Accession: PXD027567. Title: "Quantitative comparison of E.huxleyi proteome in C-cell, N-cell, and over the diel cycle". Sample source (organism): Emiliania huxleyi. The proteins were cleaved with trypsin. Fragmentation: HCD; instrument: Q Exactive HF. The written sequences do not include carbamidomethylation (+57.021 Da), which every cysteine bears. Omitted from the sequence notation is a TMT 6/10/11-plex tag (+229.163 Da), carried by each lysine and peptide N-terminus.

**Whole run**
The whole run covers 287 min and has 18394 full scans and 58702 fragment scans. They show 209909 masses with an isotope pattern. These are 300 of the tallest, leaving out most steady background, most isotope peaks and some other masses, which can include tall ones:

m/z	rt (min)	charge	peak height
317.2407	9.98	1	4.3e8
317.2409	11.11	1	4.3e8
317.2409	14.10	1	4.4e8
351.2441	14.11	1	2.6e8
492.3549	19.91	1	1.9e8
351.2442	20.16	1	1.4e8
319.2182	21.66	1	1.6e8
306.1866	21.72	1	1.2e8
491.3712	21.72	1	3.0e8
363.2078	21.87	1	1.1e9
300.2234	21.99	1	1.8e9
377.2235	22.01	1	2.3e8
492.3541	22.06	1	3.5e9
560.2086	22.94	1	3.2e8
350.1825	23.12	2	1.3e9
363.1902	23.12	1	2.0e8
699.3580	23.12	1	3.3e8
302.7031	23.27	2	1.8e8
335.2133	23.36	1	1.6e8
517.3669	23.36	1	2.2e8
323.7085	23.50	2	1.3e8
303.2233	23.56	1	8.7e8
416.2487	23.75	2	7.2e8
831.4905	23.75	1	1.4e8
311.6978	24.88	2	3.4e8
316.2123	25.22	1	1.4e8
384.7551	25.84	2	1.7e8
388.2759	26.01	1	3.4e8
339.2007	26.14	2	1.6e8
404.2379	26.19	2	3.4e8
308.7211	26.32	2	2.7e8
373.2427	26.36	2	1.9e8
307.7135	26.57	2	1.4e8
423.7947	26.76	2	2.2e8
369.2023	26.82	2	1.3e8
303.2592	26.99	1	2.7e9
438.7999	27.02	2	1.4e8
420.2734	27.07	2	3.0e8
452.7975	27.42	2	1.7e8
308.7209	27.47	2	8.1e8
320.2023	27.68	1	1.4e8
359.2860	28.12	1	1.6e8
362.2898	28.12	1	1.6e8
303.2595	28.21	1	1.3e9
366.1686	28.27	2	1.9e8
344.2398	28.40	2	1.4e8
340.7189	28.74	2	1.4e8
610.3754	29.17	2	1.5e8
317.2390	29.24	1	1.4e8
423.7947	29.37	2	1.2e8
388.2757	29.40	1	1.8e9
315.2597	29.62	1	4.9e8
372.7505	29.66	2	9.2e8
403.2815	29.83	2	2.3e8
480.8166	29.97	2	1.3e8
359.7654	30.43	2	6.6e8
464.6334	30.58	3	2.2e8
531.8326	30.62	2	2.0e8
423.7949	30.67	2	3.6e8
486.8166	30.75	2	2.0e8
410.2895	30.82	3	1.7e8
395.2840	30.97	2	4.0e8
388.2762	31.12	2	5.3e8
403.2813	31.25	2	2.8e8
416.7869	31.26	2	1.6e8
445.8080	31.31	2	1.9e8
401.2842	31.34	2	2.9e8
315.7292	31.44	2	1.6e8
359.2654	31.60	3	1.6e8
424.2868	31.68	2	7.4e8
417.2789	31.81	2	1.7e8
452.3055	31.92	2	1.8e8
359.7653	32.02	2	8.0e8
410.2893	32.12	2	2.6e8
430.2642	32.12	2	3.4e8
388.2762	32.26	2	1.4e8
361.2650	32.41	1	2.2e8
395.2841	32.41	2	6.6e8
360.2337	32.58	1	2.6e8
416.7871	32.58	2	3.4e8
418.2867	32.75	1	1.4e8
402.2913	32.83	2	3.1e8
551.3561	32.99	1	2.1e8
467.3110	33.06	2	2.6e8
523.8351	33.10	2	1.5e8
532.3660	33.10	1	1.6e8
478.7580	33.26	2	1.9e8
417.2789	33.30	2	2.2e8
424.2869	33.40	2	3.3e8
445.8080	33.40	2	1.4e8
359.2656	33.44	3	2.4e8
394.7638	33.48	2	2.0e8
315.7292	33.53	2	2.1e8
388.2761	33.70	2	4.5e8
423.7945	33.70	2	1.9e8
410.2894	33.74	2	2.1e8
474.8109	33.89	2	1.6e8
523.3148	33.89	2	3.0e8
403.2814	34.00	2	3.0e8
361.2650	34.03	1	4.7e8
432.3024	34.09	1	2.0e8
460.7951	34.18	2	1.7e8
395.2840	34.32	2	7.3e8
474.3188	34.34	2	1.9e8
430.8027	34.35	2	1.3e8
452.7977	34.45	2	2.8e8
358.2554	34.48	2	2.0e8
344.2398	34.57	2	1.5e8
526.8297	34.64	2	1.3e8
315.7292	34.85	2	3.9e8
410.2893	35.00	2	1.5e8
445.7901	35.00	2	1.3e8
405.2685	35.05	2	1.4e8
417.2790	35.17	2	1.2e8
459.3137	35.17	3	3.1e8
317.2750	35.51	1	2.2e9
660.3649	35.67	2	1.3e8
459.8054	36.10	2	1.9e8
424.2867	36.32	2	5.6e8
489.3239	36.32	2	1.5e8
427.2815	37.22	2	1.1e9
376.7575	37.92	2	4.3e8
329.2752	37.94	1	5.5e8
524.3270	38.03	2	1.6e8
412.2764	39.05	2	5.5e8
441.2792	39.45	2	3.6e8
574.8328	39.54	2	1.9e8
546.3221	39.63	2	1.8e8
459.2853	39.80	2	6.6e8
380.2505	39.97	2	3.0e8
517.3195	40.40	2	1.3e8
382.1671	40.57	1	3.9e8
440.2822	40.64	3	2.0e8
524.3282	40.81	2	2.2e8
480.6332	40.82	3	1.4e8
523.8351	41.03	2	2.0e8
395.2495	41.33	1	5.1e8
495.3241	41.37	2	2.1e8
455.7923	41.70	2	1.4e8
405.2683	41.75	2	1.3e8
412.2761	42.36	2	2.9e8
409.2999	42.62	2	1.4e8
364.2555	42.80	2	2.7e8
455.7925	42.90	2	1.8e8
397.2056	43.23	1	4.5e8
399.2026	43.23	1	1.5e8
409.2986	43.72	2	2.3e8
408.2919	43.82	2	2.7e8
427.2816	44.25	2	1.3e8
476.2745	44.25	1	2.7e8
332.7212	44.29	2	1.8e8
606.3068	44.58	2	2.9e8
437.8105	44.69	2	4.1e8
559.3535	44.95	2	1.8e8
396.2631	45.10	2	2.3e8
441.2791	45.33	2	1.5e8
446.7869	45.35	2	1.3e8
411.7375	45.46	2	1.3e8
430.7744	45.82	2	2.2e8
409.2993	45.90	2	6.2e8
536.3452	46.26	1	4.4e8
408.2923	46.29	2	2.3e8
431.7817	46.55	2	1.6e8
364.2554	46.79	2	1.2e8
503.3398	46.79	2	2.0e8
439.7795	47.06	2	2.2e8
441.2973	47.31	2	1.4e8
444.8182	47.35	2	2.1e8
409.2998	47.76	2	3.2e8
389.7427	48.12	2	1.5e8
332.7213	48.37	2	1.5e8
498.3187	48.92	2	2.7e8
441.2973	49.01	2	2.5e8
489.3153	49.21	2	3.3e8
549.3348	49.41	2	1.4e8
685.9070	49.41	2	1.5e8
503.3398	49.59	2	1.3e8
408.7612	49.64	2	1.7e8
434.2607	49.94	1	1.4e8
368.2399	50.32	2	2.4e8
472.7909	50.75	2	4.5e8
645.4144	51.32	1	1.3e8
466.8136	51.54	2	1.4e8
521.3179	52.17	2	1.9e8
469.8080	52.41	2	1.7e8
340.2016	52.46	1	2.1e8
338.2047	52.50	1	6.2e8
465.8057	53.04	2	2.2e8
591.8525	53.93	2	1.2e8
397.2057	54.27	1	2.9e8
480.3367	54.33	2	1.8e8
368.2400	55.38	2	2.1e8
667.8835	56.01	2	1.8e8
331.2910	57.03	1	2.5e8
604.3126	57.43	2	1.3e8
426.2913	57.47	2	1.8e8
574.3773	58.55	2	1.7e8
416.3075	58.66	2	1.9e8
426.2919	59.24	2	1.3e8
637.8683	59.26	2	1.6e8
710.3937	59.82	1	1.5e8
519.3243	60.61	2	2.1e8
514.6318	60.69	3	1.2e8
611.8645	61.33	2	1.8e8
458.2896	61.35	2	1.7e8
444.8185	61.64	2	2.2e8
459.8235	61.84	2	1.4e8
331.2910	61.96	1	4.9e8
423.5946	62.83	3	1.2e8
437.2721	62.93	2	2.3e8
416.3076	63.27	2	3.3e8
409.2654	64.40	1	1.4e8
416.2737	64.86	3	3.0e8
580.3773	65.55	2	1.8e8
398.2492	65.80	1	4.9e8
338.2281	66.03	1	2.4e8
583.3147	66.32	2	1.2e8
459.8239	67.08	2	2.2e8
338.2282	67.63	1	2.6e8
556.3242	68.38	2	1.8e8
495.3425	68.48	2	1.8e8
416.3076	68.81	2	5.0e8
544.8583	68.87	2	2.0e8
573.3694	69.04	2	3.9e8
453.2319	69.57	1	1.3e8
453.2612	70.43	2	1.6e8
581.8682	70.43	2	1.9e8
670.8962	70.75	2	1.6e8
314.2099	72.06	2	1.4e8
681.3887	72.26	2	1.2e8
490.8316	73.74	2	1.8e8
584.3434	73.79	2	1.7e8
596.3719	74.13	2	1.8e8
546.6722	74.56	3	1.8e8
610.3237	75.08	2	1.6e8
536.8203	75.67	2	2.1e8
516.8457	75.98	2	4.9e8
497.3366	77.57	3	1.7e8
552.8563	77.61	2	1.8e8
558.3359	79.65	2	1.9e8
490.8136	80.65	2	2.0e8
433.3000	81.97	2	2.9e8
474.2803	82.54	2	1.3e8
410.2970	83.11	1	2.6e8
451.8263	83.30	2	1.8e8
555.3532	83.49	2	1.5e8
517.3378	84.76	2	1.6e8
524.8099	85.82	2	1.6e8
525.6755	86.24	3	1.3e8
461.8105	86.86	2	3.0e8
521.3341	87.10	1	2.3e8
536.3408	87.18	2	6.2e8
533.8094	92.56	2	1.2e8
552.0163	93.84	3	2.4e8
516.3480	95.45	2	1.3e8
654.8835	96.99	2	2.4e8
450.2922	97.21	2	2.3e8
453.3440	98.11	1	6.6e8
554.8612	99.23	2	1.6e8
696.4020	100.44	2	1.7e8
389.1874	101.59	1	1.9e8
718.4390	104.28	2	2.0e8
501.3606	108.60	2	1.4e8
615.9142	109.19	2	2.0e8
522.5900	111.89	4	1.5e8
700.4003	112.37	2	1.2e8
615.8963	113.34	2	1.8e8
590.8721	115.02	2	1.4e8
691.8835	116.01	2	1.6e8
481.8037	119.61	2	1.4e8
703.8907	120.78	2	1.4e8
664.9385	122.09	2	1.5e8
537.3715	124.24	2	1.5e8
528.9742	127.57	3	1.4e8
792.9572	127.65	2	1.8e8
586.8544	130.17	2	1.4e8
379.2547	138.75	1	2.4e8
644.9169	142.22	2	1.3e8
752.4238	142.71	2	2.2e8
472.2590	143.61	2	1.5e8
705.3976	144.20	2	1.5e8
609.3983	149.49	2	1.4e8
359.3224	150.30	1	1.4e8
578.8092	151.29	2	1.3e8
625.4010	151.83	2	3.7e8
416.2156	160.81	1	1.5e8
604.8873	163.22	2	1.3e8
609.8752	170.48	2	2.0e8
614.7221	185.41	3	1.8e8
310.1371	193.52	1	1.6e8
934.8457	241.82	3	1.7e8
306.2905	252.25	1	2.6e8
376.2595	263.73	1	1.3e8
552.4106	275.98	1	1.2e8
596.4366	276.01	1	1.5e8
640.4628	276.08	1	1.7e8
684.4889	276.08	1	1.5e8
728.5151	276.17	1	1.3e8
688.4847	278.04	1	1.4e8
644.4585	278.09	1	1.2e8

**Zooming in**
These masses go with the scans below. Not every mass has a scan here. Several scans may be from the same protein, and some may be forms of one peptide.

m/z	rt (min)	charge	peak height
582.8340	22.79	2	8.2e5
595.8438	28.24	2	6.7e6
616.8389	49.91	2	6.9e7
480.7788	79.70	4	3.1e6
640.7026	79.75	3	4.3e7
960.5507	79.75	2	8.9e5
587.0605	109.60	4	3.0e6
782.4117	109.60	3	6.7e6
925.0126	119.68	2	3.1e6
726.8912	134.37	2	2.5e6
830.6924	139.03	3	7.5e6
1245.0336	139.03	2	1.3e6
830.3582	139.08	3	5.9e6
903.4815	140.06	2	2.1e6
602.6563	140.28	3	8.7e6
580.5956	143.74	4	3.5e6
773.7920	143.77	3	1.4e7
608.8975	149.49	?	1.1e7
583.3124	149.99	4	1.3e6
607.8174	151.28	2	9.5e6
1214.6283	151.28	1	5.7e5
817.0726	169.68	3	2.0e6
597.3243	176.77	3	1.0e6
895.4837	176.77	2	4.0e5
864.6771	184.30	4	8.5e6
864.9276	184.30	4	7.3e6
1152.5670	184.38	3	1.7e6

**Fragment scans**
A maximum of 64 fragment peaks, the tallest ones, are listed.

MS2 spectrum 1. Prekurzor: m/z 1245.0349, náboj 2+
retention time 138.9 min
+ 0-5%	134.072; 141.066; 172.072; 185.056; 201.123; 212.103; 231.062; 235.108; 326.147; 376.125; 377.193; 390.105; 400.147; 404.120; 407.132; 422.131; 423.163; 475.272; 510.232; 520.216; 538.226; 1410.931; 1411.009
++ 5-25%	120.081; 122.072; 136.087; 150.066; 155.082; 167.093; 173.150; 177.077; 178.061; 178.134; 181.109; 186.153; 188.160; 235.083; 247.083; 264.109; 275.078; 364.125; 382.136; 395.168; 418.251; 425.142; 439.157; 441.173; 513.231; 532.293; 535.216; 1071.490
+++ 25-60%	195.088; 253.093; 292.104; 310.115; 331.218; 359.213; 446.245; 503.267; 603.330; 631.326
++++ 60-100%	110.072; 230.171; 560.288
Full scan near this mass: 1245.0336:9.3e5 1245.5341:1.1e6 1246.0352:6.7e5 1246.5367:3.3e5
Hits:
1. ESGGAPGGGGDFGADDDLDGHDEL [0.90]
Interpreted peaks: {"imm. H": 110.072, "imm. F": 120.081, "internal-PG": 155.082, "internal-GH-CO": 167.093, "internal-GGG": 172.072, "internal-GH": 195.088, "internal-PGG": 212.103, "intact tag": 230.171, "internal-DD": 231.062, "internal-HD": 253.093, "internal-DGH": 310.115, "internal-PGGGG": 326.147, "a1": 331.218, "b1": 359.213, "internal-HDE-H2O": 364.125, "internal-HDE": 382.136, "a2": 418.251, "internal-DGHD": 425.142, "internal-GHDE": 439.157, "internal-PGGGGD": 441.173, "b2": 446.245, "a3": 475.272, "b3": 503.267, "y4": 513.231, "a4": 532.293, "b4": 560.288, "a5": 603.330, "b5": 631.326, "b11": 1071.490}

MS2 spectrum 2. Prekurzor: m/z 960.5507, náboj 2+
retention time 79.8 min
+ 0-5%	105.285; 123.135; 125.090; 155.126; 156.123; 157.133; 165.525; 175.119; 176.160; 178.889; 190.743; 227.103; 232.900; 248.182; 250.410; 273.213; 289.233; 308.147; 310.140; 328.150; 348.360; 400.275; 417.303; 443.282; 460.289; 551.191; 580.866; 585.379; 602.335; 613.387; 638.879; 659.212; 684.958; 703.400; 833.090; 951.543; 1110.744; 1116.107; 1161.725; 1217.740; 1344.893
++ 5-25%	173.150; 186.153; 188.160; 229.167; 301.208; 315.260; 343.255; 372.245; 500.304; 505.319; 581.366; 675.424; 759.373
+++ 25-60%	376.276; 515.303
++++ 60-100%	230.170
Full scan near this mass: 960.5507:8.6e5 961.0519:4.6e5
Hits:
1. IGDEDKEAVEK [0.99]
Interpreted peaks: {"intact tag": 230.170, "a1": 315.260, "b1": 343.255, "y1": 376.276, "b2": 400.275, "y2": 505.319, "b3": 515.303, "y6++": 581.366, "internal-EDK": 602.335, "y7++": 638.879, "y4": 675.424, "y8++": 703.400, "b5": 759.373, "precursor-H2O++": 951.543, "y6": 1161.725}

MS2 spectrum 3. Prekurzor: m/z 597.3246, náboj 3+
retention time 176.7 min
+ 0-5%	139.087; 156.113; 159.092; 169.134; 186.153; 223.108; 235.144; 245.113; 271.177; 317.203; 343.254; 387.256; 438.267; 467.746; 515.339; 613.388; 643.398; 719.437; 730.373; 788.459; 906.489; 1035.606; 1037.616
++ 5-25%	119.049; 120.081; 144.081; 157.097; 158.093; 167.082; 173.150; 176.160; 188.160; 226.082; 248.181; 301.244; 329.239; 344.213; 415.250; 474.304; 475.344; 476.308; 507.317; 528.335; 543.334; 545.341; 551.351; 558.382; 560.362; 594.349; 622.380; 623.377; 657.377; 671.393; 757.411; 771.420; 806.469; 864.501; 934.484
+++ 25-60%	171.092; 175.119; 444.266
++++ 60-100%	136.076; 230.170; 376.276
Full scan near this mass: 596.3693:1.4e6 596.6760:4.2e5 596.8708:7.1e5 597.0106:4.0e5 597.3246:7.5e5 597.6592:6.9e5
Hits:
1. NALENYVYSMK [0.99]
Interpreted peaks: {"imm. Y": 136.076, "intact tag": 230.170, "b1": 344.213, "y1": 376.276, "a2": 387.256, "b2": 415.250, "y2": 507.317, "b3": 528.335, "y3": 594.349, "b4": 657.377, "y4": 757.411, "b5": 771.420, "a6": 906.489, "b6": 934.484}

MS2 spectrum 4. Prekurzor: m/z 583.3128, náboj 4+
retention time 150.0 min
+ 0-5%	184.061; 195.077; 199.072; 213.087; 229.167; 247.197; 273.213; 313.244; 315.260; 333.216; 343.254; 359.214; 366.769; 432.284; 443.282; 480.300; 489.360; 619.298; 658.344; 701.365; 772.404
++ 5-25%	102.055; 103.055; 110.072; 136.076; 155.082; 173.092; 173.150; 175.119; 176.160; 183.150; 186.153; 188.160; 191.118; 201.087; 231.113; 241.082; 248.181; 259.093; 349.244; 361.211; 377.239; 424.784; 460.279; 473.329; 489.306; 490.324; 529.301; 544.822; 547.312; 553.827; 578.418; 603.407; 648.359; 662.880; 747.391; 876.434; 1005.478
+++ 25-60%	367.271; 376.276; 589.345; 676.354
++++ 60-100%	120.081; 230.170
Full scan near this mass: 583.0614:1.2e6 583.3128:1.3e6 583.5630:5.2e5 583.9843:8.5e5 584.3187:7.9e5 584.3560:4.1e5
Hits:
1. MVSEAEEFAEEDKK isolated at M+1 [0.99]
Interpreted peaks: {"imm. E": 102.055, "imm. F": 120.081, "internal-EA-CO": 173.092, "internal-EA": 201.087, "intact tag": 230.170, "internal-EE-H2O": 241.082, "internal-EE": 259.093, "a1": 333.216, "b1": 361.211, "y2++": 367.271, "y1": 376.276, "y3++": 424.784, "a2": 432.284, "b2": 460.279, "y4-H2O++": 480.300, "y4++": 489.306, "b3-H2O": 529.301, "y5-H2O++": 544.822, "b3": 547.312, "y5++": 553.827, "y6++": 589.345, "a4": 648.359, "b4-H2O": 658.344, "y7++": 662.880, "b4": 676.354, "b5": 747.391, "b6": 876.434, "b7": 1005.478}

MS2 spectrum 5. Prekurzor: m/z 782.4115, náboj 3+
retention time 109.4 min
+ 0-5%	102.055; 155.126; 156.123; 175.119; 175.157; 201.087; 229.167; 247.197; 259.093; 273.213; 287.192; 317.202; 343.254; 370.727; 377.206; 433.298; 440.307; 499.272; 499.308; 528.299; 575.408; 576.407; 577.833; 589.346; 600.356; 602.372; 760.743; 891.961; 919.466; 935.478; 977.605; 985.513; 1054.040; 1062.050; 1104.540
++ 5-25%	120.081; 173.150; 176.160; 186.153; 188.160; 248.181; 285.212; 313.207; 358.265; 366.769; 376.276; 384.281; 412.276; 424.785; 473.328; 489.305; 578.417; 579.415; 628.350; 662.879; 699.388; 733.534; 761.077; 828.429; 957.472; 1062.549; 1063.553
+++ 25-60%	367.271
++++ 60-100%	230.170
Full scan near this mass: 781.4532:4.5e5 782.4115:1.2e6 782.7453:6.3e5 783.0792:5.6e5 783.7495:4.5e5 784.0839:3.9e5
Hits:
1. M(ox)VSEAEEFAEEDKK [0.99]
Interpreted peaks: {"imm. E": 102.055, "imm. F": 120.081, "intact tag": 230.170, "y1-H2O": 358.265, "y2++": 367.271, "y1": 376.276, "b1": 377.206, "b2-CH4SO": 412.276, "y3++": 424.785, "y4++": 489.305, "b3-CH4SO": 499.308, "y6++": 589.346, "b4-CH4SO": 628.350, "y7++": 662.879, "b5-CH4SO": 699.388, "y2": 733.534, "precursor-CH4SO+++": 761.077, "b6-CH4SO": 828.429, "y11++": 891.961, "y12++": 935.478, "b7-CH4SO": 957.472, "y4": 977.605, "b8-CH4SO": 1104.540}

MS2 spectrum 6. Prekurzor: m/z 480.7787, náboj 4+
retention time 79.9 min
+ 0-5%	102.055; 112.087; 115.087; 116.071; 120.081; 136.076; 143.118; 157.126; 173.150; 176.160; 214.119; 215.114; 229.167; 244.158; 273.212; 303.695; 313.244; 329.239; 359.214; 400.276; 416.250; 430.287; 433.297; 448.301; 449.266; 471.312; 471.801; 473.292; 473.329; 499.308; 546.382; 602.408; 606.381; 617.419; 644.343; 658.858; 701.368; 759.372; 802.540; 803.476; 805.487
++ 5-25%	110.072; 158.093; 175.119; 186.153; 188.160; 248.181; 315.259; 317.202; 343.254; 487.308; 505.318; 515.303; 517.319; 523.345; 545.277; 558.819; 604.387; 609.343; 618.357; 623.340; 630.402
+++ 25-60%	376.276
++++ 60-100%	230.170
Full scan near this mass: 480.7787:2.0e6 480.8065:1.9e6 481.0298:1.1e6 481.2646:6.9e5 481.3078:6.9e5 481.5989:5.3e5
Same neutral mass as scan 2, at another charge and at about the same time. Recurring here: scan 2's b1, b2, b3, b5, y1 and y2.
Hits:
1. IGDEDKEAVEK [0.99]
Interpreted peaks: {"imm. E": 102.055, "intact tag": 230.170, "y2-H2O++": 244.158, "a1": 315.259, "b1": 343.254, "y1": 376.276, "b2": 400.276, "a3": 487.308, "y2": 505.318, "b3": 515.303, "b6++": 558.819, "y3": 604.387, "b7++": 623.340, "b4": 644.343, "b8++": 658.858, "b5": 759.372}

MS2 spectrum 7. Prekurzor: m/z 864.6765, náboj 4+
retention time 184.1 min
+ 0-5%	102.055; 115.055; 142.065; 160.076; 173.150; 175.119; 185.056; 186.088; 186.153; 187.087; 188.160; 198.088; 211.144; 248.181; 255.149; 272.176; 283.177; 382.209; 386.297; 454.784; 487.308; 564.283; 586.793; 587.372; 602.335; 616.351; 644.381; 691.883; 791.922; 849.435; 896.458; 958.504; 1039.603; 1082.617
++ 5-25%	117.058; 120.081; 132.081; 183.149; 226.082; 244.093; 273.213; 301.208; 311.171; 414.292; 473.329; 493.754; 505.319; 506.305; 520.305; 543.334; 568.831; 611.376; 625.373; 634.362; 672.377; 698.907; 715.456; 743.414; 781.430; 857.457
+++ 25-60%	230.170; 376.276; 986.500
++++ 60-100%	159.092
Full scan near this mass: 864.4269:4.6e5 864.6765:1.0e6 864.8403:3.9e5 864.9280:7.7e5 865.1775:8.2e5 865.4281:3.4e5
Hits:
1. AIEEANEWLDDNQDAEKEDFEEK isolated at M+1 [0.98]
Interpreted peaks: {"imm. E": 102.055, "imm. F": 120.081, "imm. W": 159.092, "internal-AN": 186.088, "internal-NE-H2O": 226.082, "intact tag": 230.170, "internal-NE": 244.093, "a1": 273.213, "b1": 301.208, "y1": 376.276, "y4-H2O++": 382.209, "a2": 386.297, "b2": 414.292, "y2-H2O": 487.308, "y2": 505.319, "b3": 543.334, "internal-KED": 602.335, "y3-H2O": 616.351, "y3": 634.362, "a4": 644.381, "b4": 672.377, "y7++": 691.883, "b5": 743.414, "y4": 781.430, "y9++": 791.922, "y10++": 849.435, "b6": 857.457, "y5": 896.458, "a7": 958.504, "b7": 986.500}

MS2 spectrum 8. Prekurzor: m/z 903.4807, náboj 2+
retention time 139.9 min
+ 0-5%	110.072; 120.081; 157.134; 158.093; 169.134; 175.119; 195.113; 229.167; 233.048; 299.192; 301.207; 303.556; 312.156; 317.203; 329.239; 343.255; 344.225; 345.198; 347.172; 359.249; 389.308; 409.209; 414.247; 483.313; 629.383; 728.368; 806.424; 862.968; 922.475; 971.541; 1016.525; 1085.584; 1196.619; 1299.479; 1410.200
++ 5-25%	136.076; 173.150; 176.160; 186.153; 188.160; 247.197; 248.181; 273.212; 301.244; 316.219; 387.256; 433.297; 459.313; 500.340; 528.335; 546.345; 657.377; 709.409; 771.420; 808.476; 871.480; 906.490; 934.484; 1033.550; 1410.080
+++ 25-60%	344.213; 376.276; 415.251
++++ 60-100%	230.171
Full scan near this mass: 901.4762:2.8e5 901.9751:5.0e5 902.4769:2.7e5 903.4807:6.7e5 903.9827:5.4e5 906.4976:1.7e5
Compared with scan 3, the neutral mass is about 15.99 Da heavier. Shared peaks include scan 3's b1, b2, b3, b4, b5, b6 and y1.
Hits:
1. NALENYVYSM(ox)K [0.99]
Interpreted peaks: {"imm. Y": 136.076, "intact tag": 230.171, "a1": 316.219, "b1": 344.213, "y1-NH3": 359.249, "y1": 376.276, "a2": 387.256, "b2": 415.251, "y2-CH4SO": 459.313, "a3": 500.340, "b3": 528.335, "y3-CH4SO": 546.345, "a4": 629.383, "b4": 657.377, "y4-CH4SO": 709.409, "b5": 771.420, "y5-CH4SO": 808.476, "precursor-CH4SO++": 871.480, "a6": 906.490, "b6": 934.484, "y6-CH4SO": 971.541, "b7-NH3": 1016.525, "b7": 1033.550, "y7-CH4SO": 1085.584, "b8": 1196.619}

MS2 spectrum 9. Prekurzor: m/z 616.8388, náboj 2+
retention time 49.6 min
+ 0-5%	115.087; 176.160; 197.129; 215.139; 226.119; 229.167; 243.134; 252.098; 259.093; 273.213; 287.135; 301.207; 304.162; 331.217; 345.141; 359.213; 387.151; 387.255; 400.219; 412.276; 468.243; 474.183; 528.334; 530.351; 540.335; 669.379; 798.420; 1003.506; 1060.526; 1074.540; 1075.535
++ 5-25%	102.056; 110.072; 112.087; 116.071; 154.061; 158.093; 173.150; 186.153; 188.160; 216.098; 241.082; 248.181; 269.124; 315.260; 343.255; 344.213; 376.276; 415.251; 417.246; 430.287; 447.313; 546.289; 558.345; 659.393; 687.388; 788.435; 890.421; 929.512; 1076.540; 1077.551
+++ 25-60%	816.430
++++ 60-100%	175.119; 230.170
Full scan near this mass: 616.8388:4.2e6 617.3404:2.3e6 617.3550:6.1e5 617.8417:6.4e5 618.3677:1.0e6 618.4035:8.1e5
Hits:
1. LSQEEIER [0.99]
Interpreted peaks: {"imm. E": 102.056, "imm. R-NH3": 112.087, "y1-NH3": 158.093, "y1": 175.119, "internal-EI-CO": 215.139, "internal-SQ": 216.098, "intact tag": 230.170, "internal-EE-H2O": 241.082, "internal-EI": 243.134, "internal-EE": 259.093, "y2-NH3": 287.135, "y2": 304.162, "a1": 315.260, "b1": 343.255, "internal-SQE": 345.141, "internal-QEE": 387.151, "y3-NH3": 400.219, "b2-H2O": 412.276, "y3": 417.246, "b2": 430.287, "internal-SQEE": 474.183, "a3": 530.351, "b3-H2O": 540.335, "y4": 546.289, "b3": 558.345, "a4": 659.393, "b4-H2O": 669.379, "b4": 687.388, "a5": 788.435, "b5-H2O": 798.420, "b5": 816.430, "y7": 890.421, "b6": 929.512}

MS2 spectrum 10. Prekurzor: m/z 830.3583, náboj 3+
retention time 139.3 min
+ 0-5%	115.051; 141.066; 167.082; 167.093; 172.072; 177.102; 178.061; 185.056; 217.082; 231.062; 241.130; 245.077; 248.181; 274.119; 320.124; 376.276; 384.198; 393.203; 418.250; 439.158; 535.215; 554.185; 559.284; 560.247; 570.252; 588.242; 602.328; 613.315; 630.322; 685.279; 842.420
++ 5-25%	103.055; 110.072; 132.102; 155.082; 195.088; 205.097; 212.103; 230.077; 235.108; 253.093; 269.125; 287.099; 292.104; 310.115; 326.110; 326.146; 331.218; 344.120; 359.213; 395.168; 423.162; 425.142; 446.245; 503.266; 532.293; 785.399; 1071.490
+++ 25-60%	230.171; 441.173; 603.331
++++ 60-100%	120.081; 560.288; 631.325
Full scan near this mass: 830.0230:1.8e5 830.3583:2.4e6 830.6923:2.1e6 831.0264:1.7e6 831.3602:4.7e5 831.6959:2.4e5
Same neutral mass as scan 1, in a different charge state and at about the same time. Shared peaks include scan 1's b1, b2, b3, b4, b5 and b11.
Hits:
1. ESGGAPGGGGDFGADDDLDGHDEL [0.90]
Interpreted peaks: {"imm. H": 110.072, "internal-GG": 115.051, "imm. F": 120.081, "y1": 132.102, "internal-PG": 155.082, "internal-GH-CO": 167.093, "internal-GGG": 172.072, "internal-FG-CO": 177.102, "internal-GH": 195.088, "internal-FG": 205.097, "internal-PGG": 212.103, "internal-DE-CO": 217.082, "internal-GGD": 230.077, "intact tag": 230.171, "internal-DD": 231.062, "internal-DE": 245.077, "internal-HD": 253.093, "internal-PGGG": 269.125, "internal-GGGD": 287.099, "internal-DGH": 310.115, "internal-GDF": 320.124, "internal-PGGGG": 326.146, "a1": 331.218, "b1": 359.213, "a2": 418.250, "internal-DGHD": 425.142, "internal-GHDE": 439.158, "internal-PGGGGD": 441.173, "b2": 446.245, "b3": 503.266, "a4": 532.293, "b4": 560.288, "y5": 570.252, "a5": 603.331, "b5-H2O": 613.315, "b5": 631.325, "y6": 685.279, "b7": 785.399, "b8": 842.420, "b11": 1071.490}

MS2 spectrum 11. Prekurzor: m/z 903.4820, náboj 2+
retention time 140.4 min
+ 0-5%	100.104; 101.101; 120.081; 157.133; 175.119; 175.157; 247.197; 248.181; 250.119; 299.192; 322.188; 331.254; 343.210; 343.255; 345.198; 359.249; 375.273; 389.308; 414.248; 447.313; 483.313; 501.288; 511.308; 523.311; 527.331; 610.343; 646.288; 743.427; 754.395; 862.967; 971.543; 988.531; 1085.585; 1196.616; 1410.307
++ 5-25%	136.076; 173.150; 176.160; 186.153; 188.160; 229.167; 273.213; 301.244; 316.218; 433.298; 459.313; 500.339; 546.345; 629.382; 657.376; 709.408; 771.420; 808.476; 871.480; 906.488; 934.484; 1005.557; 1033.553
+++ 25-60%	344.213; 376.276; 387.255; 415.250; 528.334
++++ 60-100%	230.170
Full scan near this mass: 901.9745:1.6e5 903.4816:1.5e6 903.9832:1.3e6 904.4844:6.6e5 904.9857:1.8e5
The same precursor as scan 8. The peaks in common include scan 8's b2, b3, b4, b5, b6, b7, b8 and y1.
Hits:
1. NALENYVYSM(ox)K [0.99]
Interpreted peaks: {"imm. Y": 136.076, "intact tag": 230.170, "a1": 316.218, "b1": 344.213, "y1-NH3": 359.249, "y1": 376.276, "a2": 387.255, "b2": 415.250, "y2-CH4SO": 459.313, "a3": 500.339, "b3-NH3": 511.308, "y2": 523.311, "b3": 528.334, "y3-CH4SO": 546.345, "y3": 610.343, "a4": 629.382, "b4": 657.376, "y4-CH4SO": 709.408, "a5": 743.427, "b5-NH3": 754.395, "b5": 771.420, "y5-CH4SO": 808.476, "precursor-CH4SO++": 871.480, "a6": 906.488, "b6": 934.484, "y6-CH4SO": 971.543, "a7": 1005.557, "b7": 1033.553, "y7-CH4SO": 1085.585, "b8": 1196.616}

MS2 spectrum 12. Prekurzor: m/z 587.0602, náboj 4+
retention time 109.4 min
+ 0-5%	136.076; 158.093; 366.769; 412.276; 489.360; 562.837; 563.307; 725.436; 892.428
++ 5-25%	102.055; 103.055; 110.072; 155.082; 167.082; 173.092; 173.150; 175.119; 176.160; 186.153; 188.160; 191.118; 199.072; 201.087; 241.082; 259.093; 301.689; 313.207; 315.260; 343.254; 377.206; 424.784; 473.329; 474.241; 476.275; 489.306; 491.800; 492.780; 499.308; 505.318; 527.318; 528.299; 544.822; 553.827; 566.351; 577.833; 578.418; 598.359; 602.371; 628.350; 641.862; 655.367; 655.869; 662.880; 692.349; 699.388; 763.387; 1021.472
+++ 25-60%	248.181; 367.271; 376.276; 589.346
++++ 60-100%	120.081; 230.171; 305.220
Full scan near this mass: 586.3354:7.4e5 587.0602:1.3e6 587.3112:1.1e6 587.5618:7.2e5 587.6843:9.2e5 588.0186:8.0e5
Same neutral mass as scan 5, at another charge and at about the same time. The peaks in common include that scan's b1, y1, y2++, y3++, y4++, y6++ and y7++.
Hits:
1. M(ox)VSEAEEFAEEDKK [0.99]
Interpreted peaks: {"imm. E": 102.055, "imm. F": 120.081, "intact tag": 230.171, "y2++": 367.271, "y1": 376.276, "b1": 377.206, "b2-CH4SO": 412.276, "y3++": 424.784, "b2": 476.275, "y4++": 489.306, "b3-CH4SO": 499.308, "y5-H2O++": 544.822, "y5++": 553.827, "b3": 563.307, "y6++": 589.346, "b4-CH4SO": 628.350, "y7++": 662.880, "b4": 692.349, "b5-CH4SO": 699.388, "b5": 763.387, "b6": 892.428, "b7": 1021.472}

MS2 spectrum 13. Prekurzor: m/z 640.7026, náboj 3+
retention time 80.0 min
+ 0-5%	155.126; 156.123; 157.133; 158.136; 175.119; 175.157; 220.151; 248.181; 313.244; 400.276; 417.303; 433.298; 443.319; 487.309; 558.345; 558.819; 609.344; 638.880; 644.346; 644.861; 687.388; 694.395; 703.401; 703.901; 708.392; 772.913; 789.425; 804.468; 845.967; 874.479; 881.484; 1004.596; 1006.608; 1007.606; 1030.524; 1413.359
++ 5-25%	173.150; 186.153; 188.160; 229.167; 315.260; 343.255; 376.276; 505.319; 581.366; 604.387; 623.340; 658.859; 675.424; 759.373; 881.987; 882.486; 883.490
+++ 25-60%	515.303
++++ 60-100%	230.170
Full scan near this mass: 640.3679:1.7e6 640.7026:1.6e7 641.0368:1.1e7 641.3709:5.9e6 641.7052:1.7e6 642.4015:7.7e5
Same neutral mass as scan 6, in a different charge state and at about the same time. Recurring here: scan 6's b4, b5, b6++, b7++, b8++, y1, y2 and y3.
Hits:
1. IGDEDKEAVEK [0.99]
Interpreted peaks: {"intact tag": 230.170, "a1": 315.260, "b1": 343.255, "y1": 376.276, "b2": 400.276, "a3": 487.309, "y2": 505.319, "b3": 515.303, "internal-KEA": 558.345, "b6++": 558.819, "y6++": 581.366, "y3": 604.387, "b7++": 623.340, "y7++": 638.880, "b4": 644.346, "b8++": 658.859, "y4": 675.424, "y8-H2O++": 694.395, "y8++": 703.401, "y8++ 13C": 703.901, "b9++": 708.392, "b5": 759.373, "b10++": 772.913, "y10++": 789.425, "y5": 804.468}

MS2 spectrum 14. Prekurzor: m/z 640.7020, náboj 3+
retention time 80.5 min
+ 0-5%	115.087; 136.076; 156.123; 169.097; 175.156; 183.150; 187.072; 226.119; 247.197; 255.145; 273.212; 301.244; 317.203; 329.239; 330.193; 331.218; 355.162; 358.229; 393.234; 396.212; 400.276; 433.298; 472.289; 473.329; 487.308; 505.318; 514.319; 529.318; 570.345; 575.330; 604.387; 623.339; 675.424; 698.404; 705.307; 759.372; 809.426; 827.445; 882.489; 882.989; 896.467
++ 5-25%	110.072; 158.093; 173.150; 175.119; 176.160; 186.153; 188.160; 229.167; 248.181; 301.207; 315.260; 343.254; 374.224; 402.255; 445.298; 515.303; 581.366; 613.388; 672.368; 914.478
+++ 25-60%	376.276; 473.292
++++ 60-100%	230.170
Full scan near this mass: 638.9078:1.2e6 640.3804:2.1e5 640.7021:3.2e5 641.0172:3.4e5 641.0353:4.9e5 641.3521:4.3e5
The same neutral mass as scan 6, in a different charge state. Shared peaks include scan 6's b1, b2, b3, b5, b7++, y1, y2 and y3.
Hits:
1. IGDEDKEAVEK [0.99]
Interpreted peaks: {"intact tag": 230.170, "a1": 315.260, "b1": 343.254, "y1": 376.276, "b2": 400.276, "a3": 487.308, "y2": 505.318, "b3": 515.303, "y6++": 581.366, "y3": 604.387, "b7++": 623.339, "y4": 675.424, "b5": 759.372}

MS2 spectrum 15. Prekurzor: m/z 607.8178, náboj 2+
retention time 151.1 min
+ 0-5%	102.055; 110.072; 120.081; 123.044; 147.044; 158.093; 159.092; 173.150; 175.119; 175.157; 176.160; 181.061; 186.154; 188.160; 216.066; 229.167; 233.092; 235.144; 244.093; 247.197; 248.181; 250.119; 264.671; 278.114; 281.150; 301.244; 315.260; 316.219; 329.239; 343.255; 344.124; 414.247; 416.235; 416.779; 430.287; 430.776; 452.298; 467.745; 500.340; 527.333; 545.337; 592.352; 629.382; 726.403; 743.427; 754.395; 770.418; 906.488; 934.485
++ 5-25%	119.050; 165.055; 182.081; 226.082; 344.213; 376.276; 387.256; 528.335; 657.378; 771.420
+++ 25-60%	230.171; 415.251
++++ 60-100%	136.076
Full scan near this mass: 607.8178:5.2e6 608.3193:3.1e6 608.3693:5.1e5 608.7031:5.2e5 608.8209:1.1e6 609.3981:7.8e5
Relative to scan 3, the neutral mass is about 575.33 Da lighter. The peaks in common include scan 3's b1, b2, b3, b4, b5 and b6. Shifted by that mass: that scan's y4 to 182.081 (y1 here).
Hits:
1. NALENYVY [0.99]
Interpreted peaks: {"imm. E": 102.055, "imm. Y": 136.076, "y1": 182.081, "internal-EN-H2O": 226.082, "intact tag": 230.171, "internal-EN": 244.093, "internal-NY-CO": 250.119, "internal-NY": 278.114, "y2": 281.150, "a1": 316.219, "b1": 344.213, "a2": 387.256, "b2": 415.251, "a3": 500.340, "b3": 528.335, "a4": 629.382, "b4": 657.378, "a5": 743.427, "b5-NH3": 754.395, "b5": 771.420, "a6": 906.488, "b6": 934.485}

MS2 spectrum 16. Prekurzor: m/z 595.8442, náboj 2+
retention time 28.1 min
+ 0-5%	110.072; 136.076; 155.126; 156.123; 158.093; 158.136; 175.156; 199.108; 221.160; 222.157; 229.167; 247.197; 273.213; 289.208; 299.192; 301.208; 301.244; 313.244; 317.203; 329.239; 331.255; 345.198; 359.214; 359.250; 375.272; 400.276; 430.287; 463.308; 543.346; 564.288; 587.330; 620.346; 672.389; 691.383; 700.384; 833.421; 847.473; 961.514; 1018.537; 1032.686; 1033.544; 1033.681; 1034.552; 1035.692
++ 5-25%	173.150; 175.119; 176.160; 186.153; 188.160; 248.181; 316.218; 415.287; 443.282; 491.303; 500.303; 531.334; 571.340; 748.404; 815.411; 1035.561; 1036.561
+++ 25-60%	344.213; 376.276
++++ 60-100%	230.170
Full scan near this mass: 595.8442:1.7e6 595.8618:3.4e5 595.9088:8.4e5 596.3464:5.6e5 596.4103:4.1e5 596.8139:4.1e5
Hits:
1. NVGAEDK [0.99]
Interpreted peaks: {"intact tag": 230.170, "a1": 316.218, "b1": 344.213, "y1-NH3": 359.250, "y1": 376.276, "a2": 415.287, "b2": 443.282, "y2": 491.303, "b3": 500.303, "a4": 543.346, "b4": 571.340, "precursor-NH3++": 587.330, "y3": 620.346, "a5": 672.389, "y4": 691.383, "b5": 700.384, "y5": 748.404, "b6": 815.411, "y6": 847.473}

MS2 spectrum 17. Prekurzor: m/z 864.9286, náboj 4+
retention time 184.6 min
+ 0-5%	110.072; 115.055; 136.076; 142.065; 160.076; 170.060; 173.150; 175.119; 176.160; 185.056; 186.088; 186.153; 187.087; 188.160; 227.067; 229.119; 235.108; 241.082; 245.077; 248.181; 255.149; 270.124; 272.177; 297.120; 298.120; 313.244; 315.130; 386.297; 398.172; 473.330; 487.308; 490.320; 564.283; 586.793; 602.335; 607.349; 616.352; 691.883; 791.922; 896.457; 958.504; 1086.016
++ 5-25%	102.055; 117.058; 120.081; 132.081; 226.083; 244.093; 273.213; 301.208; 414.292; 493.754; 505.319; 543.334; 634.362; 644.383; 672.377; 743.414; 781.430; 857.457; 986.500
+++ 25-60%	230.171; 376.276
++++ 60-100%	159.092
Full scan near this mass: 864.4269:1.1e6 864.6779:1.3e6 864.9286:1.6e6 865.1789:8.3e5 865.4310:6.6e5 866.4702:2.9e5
Hits:
1. AIEEANEWLDDNQDAEKEDFEEK isolated at M+2 [0.98]
Interpreted peaks: {"imm. E": 102.055, "imm. F": 120.081, "imm. W": 159.092, "internal-AN": 186.088, "internal-NE-H2O": 226.083, "internal-ED-H2O": 227.067, "internal-LD": 229.119, "intact tag": 230.171, "internal-NE": 244.093, "internal-ED": 245.077, "a1": 273.213, "internal-EAN-H2O": 297.120, "b1": 301.208, "internal-EAN": 315.130, "y1": 376.276, "a2": 386.297, "b2": 414.292, "y2-H2O": 487.308, "y2": 505.319, "b3": 543.334, "internal-KED": 602.335, "y3-H2O": 616.352, "y3": 634.362, "a4": 644.383, "b4": 672.377, "y7++": 691.883, "b5": 743.414, "y4": 781.430, "y9++": 791.922, "b6": 857.457, "y5": 896.457, "a7": 958.504, "b7": 986.500}

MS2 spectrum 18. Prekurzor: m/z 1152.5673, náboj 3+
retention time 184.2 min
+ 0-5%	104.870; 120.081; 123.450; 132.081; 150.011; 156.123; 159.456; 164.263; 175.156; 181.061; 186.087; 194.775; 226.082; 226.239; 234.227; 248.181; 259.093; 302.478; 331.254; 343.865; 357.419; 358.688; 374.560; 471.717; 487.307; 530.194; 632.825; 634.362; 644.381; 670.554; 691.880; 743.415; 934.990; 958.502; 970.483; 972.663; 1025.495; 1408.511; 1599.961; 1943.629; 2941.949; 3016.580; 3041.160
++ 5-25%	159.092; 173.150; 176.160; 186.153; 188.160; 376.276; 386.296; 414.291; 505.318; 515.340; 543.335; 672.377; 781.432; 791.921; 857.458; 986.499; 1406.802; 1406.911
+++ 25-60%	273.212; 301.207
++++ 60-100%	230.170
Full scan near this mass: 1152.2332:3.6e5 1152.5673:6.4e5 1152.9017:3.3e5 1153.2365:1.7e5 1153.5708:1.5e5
Hits:
1. AIEEANEWLDDNQDAEKEDFEEK isolated at M+1 [0.99]
Interpreted peaks: {"imm. F": 120.081, "imm. W": 159.092, "internal-AN": 186.087, "intact tag": 230.170, "internal-EE": 259.093, "a1": 273.212, "b1": 301.207, "y1": 376.276, "a2": 386.296, "b2": 414.291, "y2-H2O": 487.307, "y2": 505.318, "a3": 515.340, "b3": 543.335, "y3": 634.362, "a4": 644.381, "b4": 672.377, "y7++": 691.880, "b5": 743.415, "y4": 781.432, "y9++": 791.921, "b6": 857.458, "a7": 958.502, "y12++": 970.483, "b7": 986.499, "y6": 1025.495}

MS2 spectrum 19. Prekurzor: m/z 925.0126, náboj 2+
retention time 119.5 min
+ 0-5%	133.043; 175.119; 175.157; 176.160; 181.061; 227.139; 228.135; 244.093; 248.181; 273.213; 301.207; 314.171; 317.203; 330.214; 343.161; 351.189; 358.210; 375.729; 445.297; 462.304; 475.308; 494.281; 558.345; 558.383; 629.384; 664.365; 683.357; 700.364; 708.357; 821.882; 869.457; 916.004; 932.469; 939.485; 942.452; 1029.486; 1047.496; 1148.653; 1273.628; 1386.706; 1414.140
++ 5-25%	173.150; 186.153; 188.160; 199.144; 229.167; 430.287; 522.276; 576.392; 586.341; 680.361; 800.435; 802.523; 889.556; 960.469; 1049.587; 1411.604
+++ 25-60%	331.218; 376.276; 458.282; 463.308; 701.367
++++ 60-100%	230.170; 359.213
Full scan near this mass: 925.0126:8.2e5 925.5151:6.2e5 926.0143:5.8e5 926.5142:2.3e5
Hits:
1. EVQDVCSP(ox)IISK [0.75]
Interpreted peaks: {"imm. C(cam)": 133.043, "internal-P(ox)I-CO": 199.144, "internal-P(ox)I": 227.139, "internal-VQ": 228.135, "intact tag": 230.170, "internal-QD": 244.093, "internal-SP(ox)I": 314.171, "a1": 331.218, "internal-VQD": 343.161, "b1": 359.213, "y1": 376.276, "a2": 430.287, "y2-H2O": 445.297, "b2": 458.282, "y2": 463.308, "a3": 558.345, "y3-H2O": 558.383, "y3": 576.392, "b3": 586.341, "b4-H2O": 683.357, "b4": 701.367, "b5": 800.435, "y5": 802.523, "y6": 889.556, "precursor-H2O++": 916.004, "a6": 932.469, "b6-H2O": 942.452, "b6": 960.469, "b7-H2O": 1029.486, "b7": 1047.496, "y7": 1049.587, "y8": 1148.653, "b9": 1273.628, "b10": 1386.706}

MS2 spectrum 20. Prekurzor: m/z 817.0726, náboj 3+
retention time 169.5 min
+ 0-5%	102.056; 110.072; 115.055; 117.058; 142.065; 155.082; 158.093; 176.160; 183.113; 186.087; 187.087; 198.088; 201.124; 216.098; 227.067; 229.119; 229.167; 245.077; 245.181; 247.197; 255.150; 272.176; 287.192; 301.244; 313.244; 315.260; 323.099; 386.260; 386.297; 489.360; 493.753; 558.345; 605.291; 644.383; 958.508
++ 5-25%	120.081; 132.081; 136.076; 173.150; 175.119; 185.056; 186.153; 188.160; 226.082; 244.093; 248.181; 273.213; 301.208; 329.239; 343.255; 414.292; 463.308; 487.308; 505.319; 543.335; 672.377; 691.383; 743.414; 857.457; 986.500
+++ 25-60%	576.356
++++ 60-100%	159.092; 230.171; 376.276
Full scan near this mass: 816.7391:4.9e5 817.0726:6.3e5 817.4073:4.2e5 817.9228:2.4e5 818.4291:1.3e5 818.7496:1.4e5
Hits:
1. AIEEANEWLDDNQDAEK isolated at M+1 [0.99]
Interpreted peaks: {"imm. E": 102.056, "internal-AN-CO": 158.093, "imm. W": 159.092, "internal-AN": 186.087, "internal-LD-CO": 201.124, "internal-NE-CO": 216.098, "internal-NE-H2O": 226.082, "internal-LD": 229.119, "intact tag": 230.171, "internal-NE": 244.093, "a1": 273.213, "b1": 301.208, "y1": 376.276, "a2": 386.297, "b2": 414.292, "y2-H2O": 487.308, "y2": 505.319, "b3": 543.335, "y3-H2O": 558.345, "y3": 576.356, "a4": 644.383, "b4": 672.377, "y4": 691.383, "b5": 743.414, "b6": 857.457, "a7": 958.508, "b7": 986.500}

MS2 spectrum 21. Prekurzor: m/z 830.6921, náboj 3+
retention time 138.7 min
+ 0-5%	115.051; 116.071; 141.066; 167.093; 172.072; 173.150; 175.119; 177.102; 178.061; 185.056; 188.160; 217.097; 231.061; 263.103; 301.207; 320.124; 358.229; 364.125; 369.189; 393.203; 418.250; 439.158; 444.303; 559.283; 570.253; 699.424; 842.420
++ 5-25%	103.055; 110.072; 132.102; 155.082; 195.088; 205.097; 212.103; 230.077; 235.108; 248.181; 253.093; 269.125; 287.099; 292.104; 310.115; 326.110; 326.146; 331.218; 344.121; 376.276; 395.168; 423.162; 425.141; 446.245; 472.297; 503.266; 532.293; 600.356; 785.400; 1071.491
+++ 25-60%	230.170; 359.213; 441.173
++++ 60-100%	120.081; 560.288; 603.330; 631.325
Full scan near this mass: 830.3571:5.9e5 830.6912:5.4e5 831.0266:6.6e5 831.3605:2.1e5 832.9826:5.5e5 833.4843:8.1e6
Hits:
1. ESGGAPGGGGDFGADDDLDGHDEL isolated at M+1 [0.90]
Interpreted peaks: {"imm. H": 110.072, "internal-GG": 115.051, "imm. F": 120.081, "y1": 132.102, "internal-PG": 155.082, "internal-GH-CO": 167.093, "internal-GGG": 172.072, "internal-FG-CO": 177.102, "internal-GH": 195.088, "internal-FG": 205.097, "internal-PGG": 212.103, "internal-GGD": 230.077, "intact tag": 230.170, "internal-DD": 231.061, "internal-DF-CO": 235.108, "internal-HD": 253.093, "internal-DF": 263.103, "internal-PGGG": 269.125, "internal-GGGD": 287.099, "internal-DGH": 310.115, "internal-GDF": 320.124, "internal-PGGGG": 326.146, "a1": 331.218, "b1": 359.213, "a2": 418.250, "internal-DGHD": 425.141, "internal-GHDE": 439.158, "internal-PGGGGD": 441.173, "b2": 446.245, "b3": 503.266, "a4": 532.293, "b4": 560.288, "y5": 570.253, "a5": 603.330, "b5": 631.325, "b7": 785.400, "b8": 842.420, "b11": 1071.491}

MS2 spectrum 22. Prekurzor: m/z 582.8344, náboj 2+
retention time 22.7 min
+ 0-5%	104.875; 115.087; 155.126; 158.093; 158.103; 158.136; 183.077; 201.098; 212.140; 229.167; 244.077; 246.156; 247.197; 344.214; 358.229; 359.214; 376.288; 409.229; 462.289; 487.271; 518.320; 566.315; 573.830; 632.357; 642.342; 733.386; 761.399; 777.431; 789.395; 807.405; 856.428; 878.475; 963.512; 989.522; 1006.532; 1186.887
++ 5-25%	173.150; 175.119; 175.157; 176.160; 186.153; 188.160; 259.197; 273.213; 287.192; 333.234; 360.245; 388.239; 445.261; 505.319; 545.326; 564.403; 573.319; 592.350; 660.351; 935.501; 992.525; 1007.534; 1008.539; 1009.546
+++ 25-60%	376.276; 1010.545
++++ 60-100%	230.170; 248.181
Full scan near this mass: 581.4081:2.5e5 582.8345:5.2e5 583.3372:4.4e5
Hits:
1. GTGQSEK [0.99]
Interpreted peaks: {"intact tag": 230.170, "a1": 259.197, "b1": 287.192, "a2": 360.245, "y1": 376.276, "b2": 388.239, "b3": 445.261, "y2": 505.319, "a4": 545.326, "b4": 573.319, "precursor-H2O++": 573.830, "y3": 592.350, "a5": 632.357, "b5-H2O": 642.342, "b5": 660.351, "a6": 761.399, "y5": 777.431, "b6": 789.395, "y6": 878.475}

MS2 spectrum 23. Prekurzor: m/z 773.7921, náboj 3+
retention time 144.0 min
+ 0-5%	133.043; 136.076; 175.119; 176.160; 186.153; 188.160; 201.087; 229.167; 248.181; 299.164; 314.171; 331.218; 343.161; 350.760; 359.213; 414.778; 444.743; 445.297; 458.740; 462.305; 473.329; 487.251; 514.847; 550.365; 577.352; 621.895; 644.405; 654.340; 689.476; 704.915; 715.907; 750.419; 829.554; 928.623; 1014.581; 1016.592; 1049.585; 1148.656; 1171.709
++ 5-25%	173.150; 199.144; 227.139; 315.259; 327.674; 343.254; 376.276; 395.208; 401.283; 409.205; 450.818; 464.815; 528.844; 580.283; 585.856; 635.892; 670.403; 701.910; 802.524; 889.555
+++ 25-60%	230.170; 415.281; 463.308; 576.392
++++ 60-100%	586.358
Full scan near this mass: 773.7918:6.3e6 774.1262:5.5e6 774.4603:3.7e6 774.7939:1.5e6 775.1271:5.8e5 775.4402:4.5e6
Hits:
1. LKEVQDVCSP(ox)IISK [0.90]
Interpreted peaks: {"imm. C(cam)": 133.043, "internal-P(ox)I-CO": 199.144, "internal-SP(ox)": 201.087, "internal-P(ox)I": 227.139, "intact tag": 230.170, "internal-SP(ox)I": 314.171, "a1": 315.259, "internal-VQD": 343.161, "b1": 343.254, "b2++": 350.760, "y1": 376.276, "b3++": 415.281, "y2-H2O": 445.297, "y2": 463.308, "b4++": 464.815, "b5++": 528.844, "y3": 576.392, "b6-H2O++": 577.352, "b6++": 586.358, "b7++": 635.892, "y4": 689.476, "b8++": 715.907, "b9-H2O++": 750.419, "y5": 802.524, "b3": 829.554, "y6": 889.555, "b4": 928.623, "y7": 1049.585, "y8": 1148.656, "b6": 1171.709}

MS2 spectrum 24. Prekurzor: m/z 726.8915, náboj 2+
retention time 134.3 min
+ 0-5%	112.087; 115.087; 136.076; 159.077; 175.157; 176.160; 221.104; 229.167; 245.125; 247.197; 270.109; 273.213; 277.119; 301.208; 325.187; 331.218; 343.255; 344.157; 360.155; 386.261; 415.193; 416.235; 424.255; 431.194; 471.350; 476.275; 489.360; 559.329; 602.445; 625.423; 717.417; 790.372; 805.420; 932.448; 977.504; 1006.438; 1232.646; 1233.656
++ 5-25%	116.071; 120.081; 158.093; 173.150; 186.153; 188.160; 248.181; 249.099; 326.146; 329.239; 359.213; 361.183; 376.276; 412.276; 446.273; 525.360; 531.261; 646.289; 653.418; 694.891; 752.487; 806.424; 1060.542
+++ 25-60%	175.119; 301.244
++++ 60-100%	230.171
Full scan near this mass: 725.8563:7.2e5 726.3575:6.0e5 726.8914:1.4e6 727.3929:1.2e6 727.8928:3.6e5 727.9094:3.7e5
Hits:
1. VM(ox)IQVFEGER [0.99]
Interpreted peaks: {"imm. R-NH3": 112.087, "imm. F": 120.081, "y1-NH3": 158.093, "y1": 175.119, "intact tag": 230.171, "a1": 301.244, "b1": 329.239, "y3-NH3": 344.157, "y3": 361.183, "b2-CH4SO": 412.276, "b2": 476.275, "b3-CH4SO": 525.360, "b4-CH4SO": 653.418, "precursor-CH4SO++": 694.891, "b4": 717.417, "b5-CH4SO": 752.487, "y8": 977.504, "y9-CH4SO": 1060.542}

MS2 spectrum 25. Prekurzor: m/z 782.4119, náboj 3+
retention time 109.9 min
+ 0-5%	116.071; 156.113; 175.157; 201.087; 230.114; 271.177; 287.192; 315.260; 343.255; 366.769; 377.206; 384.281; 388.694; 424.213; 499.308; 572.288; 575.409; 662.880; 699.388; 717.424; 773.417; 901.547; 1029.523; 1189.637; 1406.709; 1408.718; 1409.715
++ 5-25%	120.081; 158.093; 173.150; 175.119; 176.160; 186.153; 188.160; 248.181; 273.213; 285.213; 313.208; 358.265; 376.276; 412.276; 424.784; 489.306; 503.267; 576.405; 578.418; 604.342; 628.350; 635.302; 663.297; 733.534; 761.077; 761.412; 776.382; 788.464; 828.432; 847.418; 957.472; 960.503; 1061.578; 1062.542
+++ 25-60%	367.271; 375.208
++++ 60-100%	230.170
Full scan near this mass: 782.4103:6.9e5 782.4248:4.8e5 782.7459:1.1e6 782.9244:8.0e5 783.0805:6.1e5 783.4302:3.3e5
Same precursor as scan 5. Shared peaks include that scan's b1, y1, y2, y2++, y3++, y4++ and y7++.
Hits:
1. M(ox)VSEAEEFAEEDKK [0.90]
Interpreted peaks: {"imm. F": 120.081, "intact tag": 230.170, "y1-H2O": 358.265, "y2++": 367.271, "y1": 376.276, "b1": 377.206, "b2-CH4SO": 412.276, "y3++": 424.784, "y4++": 489.306, "b3-CH4SO": 499.308, "b4-CH4SO": 628.350, "y7++": 662.880, "b5-CH4SO": 699.388, "y2": 733.534, "precursor-CH4SO+++": 761.077, "precursor-CH4SO+++ 13C": 761.412, "b6-CH4SO": 828.432, "b7-CH4SO": 957.472}

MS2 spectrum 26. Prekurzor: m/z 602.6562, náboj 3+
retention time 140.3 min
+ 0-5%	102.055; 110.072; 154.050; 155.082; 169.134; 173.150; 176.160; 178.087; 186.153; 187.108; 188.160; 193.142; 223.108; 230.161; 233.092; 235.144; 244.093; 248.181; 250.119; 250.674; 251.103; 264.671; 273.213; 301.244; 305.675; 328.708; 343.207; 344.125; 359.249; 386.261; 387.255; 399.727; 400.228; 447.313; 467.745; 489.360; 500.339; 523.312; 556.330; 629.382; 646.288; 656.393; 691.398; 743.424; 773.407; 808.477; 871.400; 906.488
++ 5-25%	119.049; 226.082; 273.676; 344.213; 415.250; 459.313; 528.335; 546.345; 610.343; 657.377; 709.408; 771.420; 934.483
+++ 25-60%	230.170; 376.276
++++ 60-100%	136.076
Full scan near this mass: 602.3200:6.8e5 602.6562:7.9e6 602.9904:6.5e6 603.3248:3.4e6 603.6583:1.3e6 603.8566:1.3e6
Same neutral mass as scan 8, in a different charge state and at about the same time. Recurring here: scan 8's b1, b2, b3, b4, b5, b6 and y1.
Hits:
1. NALENYVYSM(ox)K [0.99]
Interpreted peaks: {"imm. E": 102.055, "imm. Y": 136.076, "internal-YS-CO": 223.108, "internal-EN-H2O": 226.082, "intact tag": 230.170, "internal-YS-H2O": 233.092, "internal-EN": 244.093, "internal-YS": 251.103, "y3-CH4SO++": 273.676, "y3++": 305.675, "b1": 344.213, "y1-NH3": 359.249, "y1": 376.276, "a2": 387.255, "b2": 415.250, "y2-CH4SO": 459.313, "a3": 500.339, "y2": 523.312, "b3": 528.335, "y3-CH4SO": 546.345, "y3": 610.343, "a4": 629.382, "b4": 657.377, "y4-CH4SO": 709.408, "a5": 743.424, "b5": 771.420, "y4": 773.407, "y5-CH4SO": 808.477, "a6": 906.488, "b6": 934.483}

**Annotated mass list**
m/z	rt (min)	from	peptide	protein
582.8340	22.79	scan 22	GTGQSEK	Heat shock protein 70 (R1F8P6)
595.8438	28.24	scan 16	NVGAEDK	Heat shock protein 70 (R1F8P6)
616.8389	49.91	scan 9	LSQEEIER	Heat shock protein 70 (R1F8P6)
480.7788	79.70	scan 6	IGDEDKEAVEK	Heat shock protein 70 (R1F8P6)
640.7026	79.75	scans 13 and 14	IGDEDKEAVEK	Heat shock protein 70 (R1F8P6)
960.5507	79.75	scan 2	IGDEDKEAVEK	Heat shock protein 70 (R1F8P6)
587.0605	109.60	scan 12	M(ox)VSEAEEFAEEDKK	Heat shock protein 70 (R1F8P6)
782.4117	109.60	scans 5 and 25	M(ox)VSEAEEFAEEDKK	Heat shock protein 70 (R1F8P6)
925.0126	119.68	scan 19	EVQDVCSP(ox)IISK (uncertain)	Heat shock protein 70 (R1F8P6), if the peptide is right
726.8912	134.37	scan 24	VM(ox)IQVFEGER	Heat shock protein 70 (R1F8P6)
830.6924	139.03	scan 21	ESGGAPGGGGDFGADDDLDGHDEL isolated at M+1	Heat shock protein 70 (R1F8P6)
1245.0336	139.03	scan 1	ESGGAPGGGGDFGADDDLDGHDEL	Heat shock protein 70 (R1F8P6)
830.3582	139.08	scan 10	ESGGAPGGGGDFGADDDLDGHDEL	Heat shock protein 70 (R1F8P6)
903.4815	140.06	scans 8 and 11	NALENYVYSM(ox)K	Heat shock protein 70 (R1F8P6)
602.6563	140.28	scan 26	NALENYVYSM(ox)K	Heat shock protein 70 (R1F8P6)
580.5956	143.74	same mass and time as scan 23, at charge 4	LKEVQDVCSP(ox)IISK	Heat shock protein 70 (R1F8P6)
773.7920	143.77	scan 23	LKEVQDVCSP(ox)IISK	Heat shock protein 70 (R1F8P6)
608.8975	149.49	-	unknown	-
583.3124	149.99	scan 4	MVSEAEEFAEEDKK isolated at M+1	Heat shock protein 70 (R1F8P6)
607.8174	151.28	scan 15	NALENYVY	Heat shock protein 70 (R1F8P6)
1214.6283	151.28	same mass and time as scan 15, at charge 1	NALENYVY	Heat shock protein 70 (R1F8P6)
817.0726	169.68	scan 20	AIEEANEWLDDNQDAEK isolated at M+1	Heat shock protein 70 (R1F8P6)
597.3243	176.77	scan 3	NALENYVYSMK	Heat shock protein 70 (R1F8P6)
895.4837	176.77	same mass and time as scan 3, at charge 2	NALENYVYSMK	Heat shock protein 70 (R1F8P6)
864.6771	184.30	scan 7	AIEEANEWLDDNQDAEKEDFEEK isolated at M+1	Heat shock protein 70 (R1F8P6)
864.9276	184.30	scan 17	AIEEANEWLDDNQDAEKEDFEEK isolated at M+2	Heat shock protein 70 (R1F8P6)
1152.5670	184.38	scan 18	AIEEANEWLDDNQDAEKEDFEEK isolated at M+1	Heat shock protein 70 (R1F8P6)

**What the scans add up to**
- Scans 1, 2, 3, 4, 5, 6, 7, 8, 9, 10, 11, 12, 13, 14, 15, 16, 17, 18, 20, 21, 22, 23, 24, 25 and 26: 12 peptides of Heat shock protein 70 (EMIHUDRAFT_442092, R1F8P6). These scans cover residues 457-466, 506-519, 529-550, 559-569, 583-630 and 634-657 of its 657 residues. Scan 19 may belong here too.